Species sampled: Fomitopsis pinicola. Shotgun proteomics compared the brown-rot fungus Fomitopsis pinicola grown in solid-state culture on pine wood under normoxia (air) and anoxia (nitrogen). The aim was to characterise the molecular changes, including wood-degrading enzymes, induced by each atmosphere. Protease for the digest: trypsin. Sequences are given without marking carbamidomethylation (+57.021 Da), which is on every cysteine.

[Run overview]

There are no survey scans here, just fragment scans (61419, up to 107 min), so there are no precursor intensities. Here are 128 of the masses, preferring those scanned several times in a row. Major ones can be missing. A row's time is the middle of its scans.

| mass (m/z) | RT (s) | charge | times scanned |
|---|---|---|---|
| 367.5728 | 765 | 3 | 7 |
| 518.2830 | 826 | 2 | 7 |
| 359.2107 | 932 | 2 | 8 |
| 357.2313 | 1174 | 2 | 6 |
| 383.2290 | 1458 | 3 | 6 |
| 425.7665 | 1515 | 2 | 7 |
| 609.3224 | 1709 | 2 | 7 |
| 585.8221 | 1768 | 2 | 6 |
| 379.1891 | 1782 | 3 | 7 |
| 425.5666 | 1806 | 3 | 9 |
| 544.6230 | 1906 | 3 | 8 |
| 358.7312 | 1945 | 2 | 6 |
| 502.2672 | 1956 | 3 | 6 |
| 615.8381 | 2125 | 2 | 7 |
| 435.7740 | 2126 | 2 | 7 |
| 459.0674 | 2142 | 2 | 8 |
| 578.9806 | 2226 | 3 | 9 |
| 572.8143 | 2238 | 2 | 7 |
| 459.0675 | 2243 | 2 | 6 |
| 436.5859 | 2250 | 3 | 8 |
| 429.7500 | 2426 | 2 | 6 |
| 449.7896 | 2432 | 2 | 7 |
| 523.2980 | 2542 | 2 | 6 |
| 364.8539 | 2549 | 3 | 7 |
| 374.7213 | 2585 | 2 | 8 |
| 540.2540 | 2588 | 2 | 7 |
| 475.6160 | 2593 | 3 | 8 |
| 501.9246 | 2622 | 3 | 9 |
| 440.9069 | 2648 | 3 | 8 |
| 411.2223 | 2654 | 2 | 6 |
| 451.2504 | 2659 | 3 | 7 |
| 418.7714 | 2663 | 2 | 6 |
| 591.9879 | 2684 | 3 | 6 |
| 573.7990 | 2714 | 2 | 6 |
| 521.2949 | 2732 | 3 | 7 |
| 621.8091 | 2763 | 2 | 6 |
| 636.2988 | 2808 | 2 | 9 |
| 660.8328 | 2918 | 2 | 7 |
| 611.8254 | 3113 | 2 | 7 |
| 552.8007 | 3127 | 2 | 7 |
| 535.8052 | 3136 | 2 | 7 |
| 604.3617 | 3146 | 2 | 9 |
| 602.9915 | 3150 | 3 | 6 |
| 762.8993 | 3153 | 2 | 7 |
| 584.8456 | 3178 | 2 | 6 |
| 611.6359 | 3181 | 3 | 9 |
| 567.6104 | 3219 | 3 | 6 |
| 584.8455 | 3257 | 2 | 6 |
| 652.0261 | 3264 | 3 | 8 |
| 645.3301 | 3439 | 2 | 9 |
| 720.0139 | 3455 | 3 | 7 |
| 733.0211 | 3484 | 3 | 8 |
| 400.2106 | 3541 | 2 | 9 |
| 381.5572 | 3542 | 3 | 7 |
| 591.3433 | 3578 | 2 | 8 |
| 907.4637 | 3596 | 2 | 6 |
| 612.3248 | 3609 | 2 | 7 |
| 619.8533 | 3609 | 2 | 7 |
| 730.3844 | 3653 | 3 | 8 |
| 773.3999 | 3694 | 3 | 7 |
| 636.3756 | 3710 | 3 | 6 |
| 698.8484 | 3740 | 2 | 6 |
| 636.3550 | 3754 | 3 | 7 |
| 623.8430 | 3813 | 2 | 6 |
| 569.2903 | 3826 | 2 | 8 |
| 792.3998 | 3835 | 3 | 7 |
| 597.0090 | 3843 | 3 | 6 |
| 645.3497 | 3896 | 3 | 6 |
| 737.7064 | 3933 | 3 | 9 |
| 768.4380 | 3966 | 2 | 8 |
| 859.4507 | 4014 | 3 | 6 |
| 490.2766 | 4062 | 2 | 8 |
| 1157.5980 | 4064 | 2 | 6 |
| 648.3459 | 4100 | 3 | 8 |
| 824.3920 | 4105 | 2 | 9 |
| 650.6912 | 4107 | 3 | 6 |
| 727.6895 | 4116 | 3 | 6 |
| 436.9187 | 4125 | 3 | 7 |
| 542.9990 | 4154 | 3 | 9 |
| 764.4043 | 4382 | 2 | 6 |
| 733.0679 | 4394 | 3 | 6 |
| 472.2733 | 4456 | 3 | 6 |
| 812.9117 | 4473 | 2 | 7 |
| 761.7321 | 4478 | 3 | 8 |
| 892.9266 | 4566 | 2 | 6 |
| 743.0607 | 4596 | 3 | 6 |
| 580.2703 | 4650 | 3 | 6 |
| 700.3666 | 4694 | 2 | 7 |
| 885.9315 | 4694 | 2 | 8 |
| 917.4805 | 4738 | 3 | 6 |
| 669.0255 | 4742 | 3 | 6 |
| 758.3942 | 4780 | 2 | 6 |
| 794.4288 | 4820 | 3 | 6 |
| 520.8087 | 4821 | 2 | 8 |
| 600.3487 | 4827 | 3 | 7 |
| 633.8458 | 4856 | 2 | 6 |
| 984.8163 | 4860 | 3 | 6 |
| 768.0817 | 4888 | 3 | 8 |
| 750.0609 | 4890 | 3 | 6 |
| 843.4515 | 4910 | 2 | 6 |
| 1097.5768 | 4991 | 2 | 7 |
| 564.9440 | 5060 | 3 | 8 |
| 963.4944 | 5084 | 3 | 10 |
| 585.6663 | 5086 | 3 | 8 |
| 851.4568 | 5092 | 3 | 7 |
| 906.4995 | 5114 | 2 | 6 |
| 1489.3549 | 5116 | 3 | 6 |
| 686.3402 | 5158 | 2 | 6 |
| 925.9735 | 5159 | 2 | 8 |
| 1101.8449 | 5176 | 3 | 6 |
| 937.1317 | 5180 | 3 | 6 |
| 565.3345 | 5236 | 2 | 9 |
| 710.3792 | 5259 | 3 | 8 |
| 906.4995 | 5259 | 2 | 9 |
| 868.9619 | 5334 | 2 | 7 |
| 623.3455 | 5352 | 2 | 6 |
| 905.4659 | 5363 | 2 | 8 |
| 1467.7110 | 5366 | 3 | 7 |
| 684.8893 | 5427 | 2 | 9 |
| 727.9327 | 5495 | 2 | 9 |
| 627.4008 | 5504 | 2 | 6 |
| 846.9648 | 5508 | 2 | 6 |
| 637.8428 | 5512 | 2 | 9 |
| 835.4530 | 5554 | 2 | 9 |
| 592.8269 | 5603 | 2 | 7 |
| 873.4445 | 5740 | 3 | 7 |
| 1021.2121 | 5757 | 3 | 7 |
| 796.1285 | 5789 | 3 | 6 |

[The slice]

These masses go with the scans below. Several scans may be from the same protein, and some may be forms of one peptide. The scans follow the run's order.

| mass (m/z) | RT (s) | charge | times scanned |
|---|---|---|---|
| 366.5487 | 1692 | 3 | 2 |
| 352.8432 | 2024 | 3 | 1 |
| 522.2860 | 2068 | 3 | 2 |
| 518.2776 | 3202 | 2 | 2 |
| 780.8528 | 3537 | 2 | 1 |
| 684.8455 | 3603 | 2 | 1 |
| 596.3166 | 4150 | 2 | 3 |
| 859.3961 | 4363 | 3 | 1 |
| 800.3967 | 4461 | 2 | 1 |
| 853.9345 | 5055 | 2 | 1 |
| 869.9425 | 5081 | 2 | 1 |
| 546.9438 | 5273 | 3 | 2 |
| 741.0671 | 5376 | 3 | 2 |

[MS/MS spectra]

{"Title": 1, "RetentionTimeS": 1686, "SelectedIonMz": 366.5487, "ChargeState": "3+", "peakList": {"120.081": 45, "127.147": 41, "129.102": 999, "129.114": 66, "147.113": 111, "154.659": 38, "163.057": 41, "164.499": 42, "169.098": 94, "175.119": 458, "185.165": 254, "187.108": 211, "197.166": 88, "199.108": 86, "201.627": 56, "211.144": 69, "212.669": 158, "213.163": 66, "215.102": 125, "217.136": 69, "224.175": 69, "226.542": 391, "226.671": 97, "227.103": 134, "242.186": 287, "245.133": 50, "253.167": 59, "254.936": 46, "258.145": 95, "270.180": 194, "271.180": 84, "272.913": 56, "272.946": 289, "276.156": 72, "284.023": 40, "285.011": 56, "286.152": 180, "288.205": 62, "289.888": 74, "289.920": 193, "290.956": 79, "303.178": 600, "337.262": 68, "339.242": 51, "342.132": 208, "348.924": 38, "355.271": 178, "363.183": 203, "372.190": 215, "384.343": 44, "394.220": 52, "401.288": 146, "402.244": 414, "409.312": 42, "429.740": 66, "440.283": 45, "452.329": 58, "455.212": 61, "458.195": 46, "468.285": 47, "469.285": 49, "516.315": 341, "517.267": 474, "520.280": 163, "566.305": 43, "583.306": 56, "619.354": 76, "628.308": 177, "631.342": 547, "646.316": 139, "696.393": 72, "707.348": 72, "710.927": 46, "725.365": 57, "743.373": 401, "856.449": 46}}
Peptide matches:
- LKLPEDVQR: confident, 99%
From: AB hydrolase-1 domain-containing protein (FOMPIDRAFT_1030660, S8E9N6, Fomitopsis schrenkii)
Marked peaks: 303.18 y2; 517.27 y4; 175.12 y1; 402.24 y3; 743.37 y6; 242.19 b2; 372.19 y6 2+; 342.13 PED internal; 363.18 y6-H2O 2+; 286.15 y2-NH3; 355.27 b3; 628.31 y5-H2O; 646.32 y5; 696.39 b6; 224.18 b2-H2O; 337.26 b3-H2O; 129.11 Imm-R; 455.21 LPED internal; 452.33 b4; 725.37 y6-H2O; 201.63 y3 2+; 339.24 KLP internal; 468.29 KLPE internal; 856.45 y7

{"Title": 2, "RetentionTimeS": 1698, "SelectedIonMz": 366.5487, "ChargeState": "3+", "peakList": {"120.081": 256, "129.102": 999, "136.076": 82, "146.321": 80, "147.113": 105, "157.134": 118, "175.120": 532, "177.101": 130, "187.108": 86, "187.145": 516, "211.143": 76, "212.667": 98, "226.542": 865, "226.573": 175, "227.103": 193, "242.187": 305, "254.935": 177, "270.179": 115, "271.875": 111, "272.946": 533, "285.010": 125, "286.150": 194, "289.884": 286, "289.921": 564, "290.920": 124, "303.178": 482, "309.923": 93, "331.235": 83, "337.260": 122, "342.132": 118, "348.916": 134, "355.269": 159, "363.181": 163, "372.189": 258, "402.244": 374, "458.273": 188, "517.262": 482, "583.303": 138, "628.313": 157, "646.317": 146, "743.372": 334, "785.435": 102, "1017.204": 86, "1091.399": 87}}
The same precursor as scan 1 and at about the same time. The peaks in common include scan 1's b2, b3, y1, y2, y3, y5, y6 and y6 2+.
Peptide matches:
- LKLPEDVQR: confident, 99%
From: AB hydrolase-1 domain-containing protein (FOMPIDRAFT_1030660, S8E9N6, Fomitopsis schrenkii)
Marked peaks: 175.12 y1; 303.18 y2; 402.24 y3; 743.37 y6; 242.19 b2; 372.19 y6 2+; 286.15 y2-NH3; 363.18 y6-H2O 2+; 355.27 b3; 628.31 y5-H2O; 646.32 y5; 337.26 b3-H2O; 342.13 PED internal

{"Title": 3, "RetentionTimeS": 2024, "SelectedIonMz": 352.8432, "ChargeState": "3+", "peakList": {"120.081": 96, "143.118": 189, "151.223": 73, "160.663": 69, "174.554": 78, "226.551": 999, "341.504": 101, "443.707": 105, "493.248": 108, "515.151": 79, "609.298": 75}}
Peptide matches: none found

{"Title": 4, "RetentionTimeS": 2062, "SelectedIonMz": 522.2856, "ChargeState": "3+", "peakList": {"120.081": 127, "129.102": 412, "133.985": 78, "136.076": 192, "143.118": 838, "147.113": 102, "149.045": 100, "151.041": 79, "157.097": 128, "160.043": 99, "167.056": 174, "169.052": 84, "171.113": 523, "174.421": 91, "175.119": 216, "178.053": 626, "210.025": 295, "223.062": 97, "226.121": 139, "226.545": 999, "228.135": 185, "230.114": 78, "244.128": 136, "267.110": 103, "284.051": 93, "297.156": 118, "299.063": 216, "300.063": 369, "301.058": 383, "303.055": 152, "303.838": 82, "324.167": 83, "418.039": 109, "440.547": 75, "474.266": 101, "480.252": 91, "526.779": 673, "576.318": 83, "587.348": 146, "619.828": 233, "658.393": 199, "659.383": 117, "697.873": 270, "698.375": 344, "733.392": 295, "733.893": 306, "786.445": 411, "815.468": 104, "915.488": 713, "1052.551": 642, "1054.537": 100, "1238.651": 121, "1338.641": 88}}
Peptide matches:
- VAGVSVHQ(+0.98)QAIEVAR: confident, 98%
From: Peptidase A1 domain-containing protein (FOMPIDRAFT_1145956, S8E851, Fomitopsis schrenkii)
Marked peaks: 143.12 a2; 915.49 y8; 526.78 y9 2+; 1052.55 y9; 171.11 b2; 129.10 GV-CO internal; 786.45 y7; 698.38 y13 2+ isotope; 733.89 y14 2+ isotope; 733.39 y14 2+; 697.87 y13 2+; 619.83 y11 2+; 175.12 y1; 658.39 y6; 228.14 b3; 587.35 y5; 226.12 GVS-H2O internal; 244.13 GVS internal; 157.10 GV internal; 1238.65 y11; 267.11 HQ(+0.98) internal; 474.27 y4; 324.17 SVH internal; 576.32 y10 2+

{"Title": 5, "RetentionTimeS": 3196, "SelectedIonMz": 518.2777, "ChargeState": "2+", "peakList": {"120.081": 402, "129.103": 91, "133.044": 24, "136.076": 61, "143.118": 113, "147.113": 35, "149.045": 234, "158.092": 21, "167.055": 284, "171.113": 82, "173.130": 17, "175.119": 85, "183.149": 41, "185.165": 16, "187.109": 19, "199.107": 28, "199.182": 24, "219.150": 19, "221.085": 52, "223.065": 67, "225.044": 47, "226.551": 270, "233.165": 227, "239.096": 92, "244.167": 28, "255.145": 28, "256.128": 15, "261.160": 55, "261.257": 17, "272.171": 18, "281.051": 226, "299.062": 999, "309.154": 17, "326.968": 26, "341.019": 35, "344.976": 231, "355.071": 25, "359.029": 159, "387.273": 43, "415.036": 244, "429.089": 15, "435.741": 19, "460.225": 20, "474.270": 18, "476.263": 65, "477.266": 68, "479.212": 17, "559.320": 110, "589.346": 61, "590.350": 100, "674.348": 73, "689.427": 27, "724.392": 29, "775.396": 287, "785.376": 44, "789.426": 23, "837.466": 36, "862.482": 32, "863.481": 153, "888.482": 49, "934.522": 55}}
Peptide matches:
- FLTDGDVIR: confident, 99%
From: Dolichyl-phosphate-mannose--protein mannosyltransferase (FOMPIDRAFT_71065, S8DQ55, Fomitopsis schrenkii)
Marked peaks: 120.08 Imm-F; 775.40 y7; 233.17 a2; 559.32 y5; 175.12 y1; 674.35 y6; 261.16 b2; 888.48 y8; 387.27 y3; 158.09 y1-NH3; 435.74 y8-H2O 2+

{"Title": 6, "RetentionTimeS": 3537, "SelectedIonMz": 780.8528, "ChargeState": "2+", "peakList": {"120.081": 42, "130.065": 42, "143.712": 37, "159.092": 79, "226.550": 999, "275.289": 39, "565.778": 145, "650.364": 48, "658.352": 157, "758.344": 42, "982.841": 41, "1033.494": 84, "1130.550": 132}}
Peptide matches:
- WDEPPYDPEGSIR: probable, 90%
From: Dolichyl-phosphate-mannose--protein mannosyltransferase (FOMPIDRAFT_71065, S8DQ55, Fomitopsis schrenkii)
Marked peaks: 658.35 y6; 565.78 y10 2+; 1130.55 y10; 1033.49 y9; 159.09 Imm-W

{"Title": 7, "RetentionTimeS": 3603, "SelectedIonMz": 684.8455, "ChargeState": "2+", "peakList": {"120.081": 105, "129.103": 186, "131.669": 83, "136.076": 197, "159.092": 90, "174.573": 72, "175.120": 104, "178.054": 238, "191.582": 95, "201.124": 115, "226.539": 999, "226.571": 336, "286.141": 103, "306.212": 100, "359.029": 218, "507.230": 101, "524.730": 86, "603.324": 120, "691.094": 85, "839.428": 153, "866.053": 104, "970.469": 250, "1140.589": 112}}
Peptide matches:
- EVGLMTEYVATR: probable, 90%
From: Mitogen-activated protein kinase (FOMPIDRAFT_1021915, S8ELN6, Fomitopsis schrenkii)
Marked peaks: 970.47 y8; 136.08 Imm-Y; 839.43 y7; 201.12 a2; 175.12 y1; 286.14 b3

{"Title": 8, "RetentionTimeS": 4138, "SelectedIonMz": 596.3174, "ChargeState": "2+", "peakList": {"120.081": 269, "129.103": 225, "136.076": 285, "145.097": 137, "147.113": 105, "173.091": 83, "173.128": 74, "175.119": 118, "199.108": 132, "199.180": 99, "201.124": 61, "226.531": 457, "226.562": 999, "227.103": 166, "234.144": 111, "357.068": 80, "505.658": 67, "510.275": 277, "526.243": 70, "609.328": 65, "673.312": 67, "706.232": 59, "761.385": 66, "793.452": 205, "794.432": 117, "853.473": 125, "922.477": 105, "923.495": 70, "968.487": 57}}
Peptide matches:
- ATPEALDFLSK: confident, 99%
From: Mitogen-activated protein kinase (FOMPIDRAFT_1021915, S8ELN6, Fomitopsis schrenkii)
Marked peaks: 510.28 y9 2+; 120.08 Imm-F; 129.10 y1-H2O; 793.45 y7; 145.10 a2; 234.14 y2; 147.11 y1; 922.48 y8; 173.09 b2; 609.33 y5

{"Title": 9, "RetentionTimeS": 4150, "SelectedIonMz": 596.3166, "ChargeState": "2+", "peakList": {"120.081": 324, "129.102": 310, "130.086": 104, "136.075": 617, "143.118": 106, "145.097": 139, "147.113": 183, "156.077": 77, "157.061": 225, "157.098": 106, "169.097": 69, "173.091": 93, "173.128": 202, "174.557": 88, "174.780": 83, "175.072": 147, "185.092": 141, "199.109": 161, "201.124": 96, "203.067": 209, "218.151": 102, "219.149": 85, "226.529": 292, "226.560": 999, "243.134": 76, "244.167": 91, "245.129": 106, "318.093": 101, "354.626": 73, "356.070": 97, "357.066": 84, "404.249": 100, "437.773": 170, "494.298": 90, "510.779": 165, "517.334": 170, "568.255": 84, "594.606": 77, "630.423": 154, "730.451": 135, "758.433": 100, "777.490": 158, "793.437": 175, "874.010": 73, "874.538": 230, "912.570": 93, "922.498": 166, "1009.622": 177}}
The same precursor as scan 8 and at about the same time. Shared peaks include scan 8's b2, y1, y7 and y8.
Peptide matches:
- ATPEALDFLSK: confident, 99%
From: Mitogen-activated protein kinase (FOMPIDRAFT_1021915, S8ELN6, Fomitopsis schrenkii)
Marked peaks: 120.08 Imm-F; 129.10 y1-H2O; 147.11 y1; 793.44 y7; 922.50 y8; 145.10 a2; 130.09 y1-NH3; 173.09 b2; 494.30 y4

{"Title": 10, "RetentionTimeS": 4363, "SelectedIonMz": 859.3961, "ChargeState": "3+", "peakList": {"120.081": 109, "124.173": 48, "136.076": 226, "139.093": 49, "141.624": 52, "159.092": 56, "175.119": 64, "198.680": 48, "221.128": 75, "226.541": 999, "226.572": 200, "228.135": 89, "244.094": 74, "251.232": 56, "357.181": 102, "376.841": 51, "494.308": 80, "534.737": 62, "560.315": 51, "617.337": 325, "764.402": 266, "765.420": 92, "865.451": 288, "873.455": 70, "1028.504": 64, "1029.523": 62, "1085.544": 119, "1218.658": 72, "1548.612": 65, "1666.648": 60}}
Peptide matches:
- LNEIDFHYSDAGEGYTFGGIQSR: probable, 90%
From: Peptidase A1 domain-containing protein (FOMPIDRAFT_1145956, S8E851, Fomitopsis schrenkii)
Marked peaks: 617.34 y6; 865.45 y8; 764.40 y7; 136.08 Imm-Y; 1085.54 y10; 120.08 Imm-F; 357.18 b3; 228.14 b2; 244.09 NE internal; 175.12 y1; 1028.50 y9; 560.32 y5

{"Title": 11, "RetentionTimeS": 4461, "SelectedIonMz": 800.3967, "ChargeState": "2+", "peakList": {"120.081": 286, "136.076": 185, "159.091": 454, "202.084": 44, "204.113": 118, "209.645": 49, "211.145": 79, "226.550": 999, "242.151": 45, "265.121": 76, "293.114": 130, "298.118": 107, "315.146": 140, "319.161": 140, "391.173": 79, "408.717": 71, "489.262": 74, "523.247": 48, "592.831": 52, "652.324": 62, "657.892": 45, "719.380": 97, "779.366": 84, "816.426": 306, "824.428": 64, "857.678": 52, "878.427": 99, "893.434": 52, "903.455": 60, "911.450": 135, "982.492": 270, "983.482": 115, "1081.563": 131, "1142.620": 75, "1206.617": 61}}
Peptide matches:
- GFWQVASTAYAVDGK: confident, 99%
From: Peptidase A1 domain-containing protein (FOMPIDRAFT_1145956, S8E851, Fomitopsis schrenkii)
Marked peaks: 159.09 Imm-W; 120.08 Imm-F; 982.49 y10; 136.08 Imm-Y; 319.16 y3; 911.45 y9; 1081.56 y11; 391.17 b3; 489.26 y5; 824.43 y8; 652.32 y6; 893.43 y9-H2O

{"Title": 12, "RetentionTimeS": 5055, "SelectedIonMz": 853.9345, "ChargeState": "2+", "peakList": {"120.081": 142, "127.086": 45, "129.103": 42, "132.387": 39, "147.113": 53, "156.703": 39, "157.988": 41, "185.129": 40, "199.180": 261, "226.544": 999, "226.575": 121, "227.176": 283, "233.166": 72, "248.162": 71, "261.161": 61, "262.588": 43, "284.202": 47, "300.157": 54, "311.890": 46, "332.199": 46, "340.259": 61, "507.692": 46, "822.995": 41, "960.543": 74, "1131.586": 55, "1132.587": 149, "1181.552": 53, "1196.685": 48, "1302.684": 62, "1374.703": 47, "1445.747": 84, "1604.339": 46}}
Peptide matches:
- LILADGTCAMNLWTK: probable, 90%
From: AB hydrolase-1 domain-containing protein (FOMPIDRAFT_1030660, S8E9N6, Fomitopsis schrenkii)
Marked peaks: 227.18 b2; 199.18 a2; 248.16 y2; 340.26 b3; 300.16 LAD internal; 147.11 y1; 1181.55 y10; 129.10 y1-H2O

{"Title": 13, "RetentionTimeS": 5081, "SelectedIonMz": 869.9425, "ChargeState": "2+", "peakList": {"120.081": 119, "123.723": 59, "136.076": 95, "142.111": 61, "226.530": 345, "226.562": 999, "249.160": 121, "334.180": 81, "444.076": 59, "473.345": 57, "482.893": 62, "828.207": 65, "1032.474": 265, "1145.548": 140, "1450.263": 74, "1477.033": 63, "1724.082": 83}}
Peptide matches:
- YLGFLISINDENNAR: possible, 60%
From: mRNA 3'-end-processing protein RNA14 (DAEQUDRAFT_754000, A0A165UAC5, Daedalea quercina), if the peptide is right
Marked peaks: 1032.47 y9; 1145.55 y10; 249.16 a2; 120.08 Imm-F; 136.08 Imm-Y; 334.18 b3

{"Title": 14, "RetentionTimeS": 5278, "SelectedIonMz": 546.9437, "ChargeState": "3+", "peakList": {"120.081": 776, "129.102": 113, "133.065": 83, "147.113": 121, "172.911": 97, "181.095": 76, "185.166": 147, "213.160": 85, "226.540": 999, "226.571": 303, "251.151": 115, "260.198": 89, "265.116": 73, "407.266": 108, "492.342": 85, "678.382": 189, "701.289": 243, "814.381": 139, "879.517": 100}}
Peptide matches:
- GDLHYDIFGDVFLK: probable, 90%
From: Peptidase A1 domain-containing protein (FOMPIDRAFT_1145956, S8E851, Fomitopsis schrenkii)
Marked peaks: 120.08 Imm-F; 701.29 b6; 678.38 y6; 814.38 b7; 147.11 y1; 251.15 LH internal; 129.10 y1-H2O; 407.27 y3; 260.20 y2

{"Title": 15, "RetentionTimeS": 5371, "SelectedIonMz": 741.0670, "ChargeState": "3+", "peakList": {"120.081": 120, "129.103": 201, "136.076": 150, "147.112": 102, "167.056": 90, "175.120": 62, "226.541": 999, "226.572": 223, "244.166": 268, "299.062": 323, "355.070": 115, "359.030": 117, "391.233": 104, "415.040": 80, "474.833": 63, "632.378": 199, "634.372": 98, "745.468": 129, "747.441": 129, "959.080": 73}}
Peptide matches:
- KLSSAFLTDGGNDGLLGLAFPK: probable, 90%
From: Peptidase A1 domain-containing protein (FOMPIDRAFT_1145956, S8E851, Fomitopsis schrenkii)
Marked peaks: 244.17 y2; 129.10 y1-H2O; 632.38 y6; 745.47 y7; 747.44 b7; 120.08 Imm-F; 391.23 y3; 147.11 y1

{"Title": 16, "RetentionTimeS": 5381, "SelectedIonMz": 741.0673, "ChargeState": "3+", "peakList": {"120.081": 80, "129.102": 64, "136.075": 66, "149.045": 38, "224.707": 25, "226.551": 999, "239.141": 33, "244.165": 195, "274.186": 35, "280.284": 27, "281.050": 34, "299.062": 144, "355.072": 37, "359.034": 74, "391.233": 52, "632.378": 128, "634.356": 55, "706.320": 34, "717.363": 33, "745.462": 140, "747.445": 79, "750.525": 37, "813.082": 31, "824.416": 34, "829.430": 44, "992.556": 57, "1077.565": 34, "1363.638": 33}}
The same precursor as scan 15 and at about the same time. Recurring here: scan 15's b7, y2, y3, y6 and y7.
Peptide matches:
- KLSSAFLTDGGNDGLLGLAFPK: probable, 90%
From: Peptidase A1 domain-containing protein (FOMPIDRAFT_1145956, S8E851, Fomitopsis schrenkii)
Marked peaks: 244.17 y2; 745.46 y7; 632.38 y6; 120.08 Imm-F; 747.45 b7; 129.10 y1-H2O; 634.36 b6; 391.23 y3; 1077.57 b11; 1363.64 b14

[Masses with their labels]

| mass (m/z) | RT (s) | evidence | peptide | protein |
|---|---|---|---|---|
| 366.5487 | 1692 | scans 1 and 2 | LKLPEDVQR | AB hydrolase-1 domain-containing protein (S8E9N6) |
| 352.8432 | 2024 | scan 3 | unlabelled | - |
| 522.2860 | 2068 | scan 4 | VAGVSVHQ(+0.98)QAIEVAR | Peptidase A1 domain-containing protein (S8E851) |
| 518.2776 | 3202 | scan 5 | FLTDGDVIR | Dolichyl-phosphate-mannose--protein mannosyltransferase (S8DQ55) |
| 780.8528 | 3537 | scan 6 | WDEPPYDPEGSIR | Dolichyl-phosphate-mannose--protein mannosyltransferase (S8DQ55) |
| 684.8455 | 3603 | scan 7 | EVGLMTEYVATR | Mitogen-activated protein kinase (S8ELN6) |
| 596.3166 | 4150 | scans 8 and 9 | ATPEALDFLSK | Mitogen-activated protein kinase (S8ELN6) |
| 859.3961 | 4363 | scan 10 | LNEIDFHYSDAGEGYTFGGIQSR | Peptidase A1 domain-containing protein (S8E851) |
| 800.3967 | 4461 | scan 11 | GFWQVASTAYAVDGK | Peptidase A1 domain-containing protein (S8E851) |
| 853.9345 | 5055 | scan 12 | LILADGTCAMNLWTK | AB hydrolase-1 domain-containing protein (S8E9N6) |
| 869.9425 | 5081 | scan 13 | YLGFLISINDENNAR (uncertain) | mRNA 3'-end-processing protein RNA14 (A0A165UAC5), if the peptide is right |
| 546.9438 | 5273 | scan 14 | GDLHYDIFGDVFLK | Peptidase A1 domain-containing protein (S8E851) |
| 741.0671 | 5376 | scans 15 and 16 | KLSSAFLTDGGNDGLLGLAFPK | Peptidase A1 domain-containing protein (S8E851) |

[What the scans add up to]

- Scans 1, 2 and 12: 2 peptides of AB hydrolase-1 domain-containing protein (FOMPIDRAFT_1030660, S8E9N6, Fomitopsis schrenkii). These scans cover residues 141-155 and 162-170 of its 308 residues.
- Scans 4, 10, 11, 14, 15 and 16: 5 peptides of Peptidase A1 domain-containing protein (FOMPIDRAFT_1145956, S8E851, Fomitopsis schrenkii). These scans cover residues 104-140, 204-218 and 284-320 of its 340 residues.
- Scans 5 and 6: 2 peptides of Dolichyl-phosphate-mannose--protein mannosyltransferase (FOMPIDRAFT_71065, S8DQ55, Fomitopsis schrenkii). These scans cover residues 458-479 of its 816 residues.
- Scans 7, 8 and 9: 2 peptides of Mitogen-activated protein kinase (FOMPIDRAFT_1021915, S8ELN6, Fomitopsis schrenkii). These scans cover residues 180-191 and 282-292 of its 360 residues.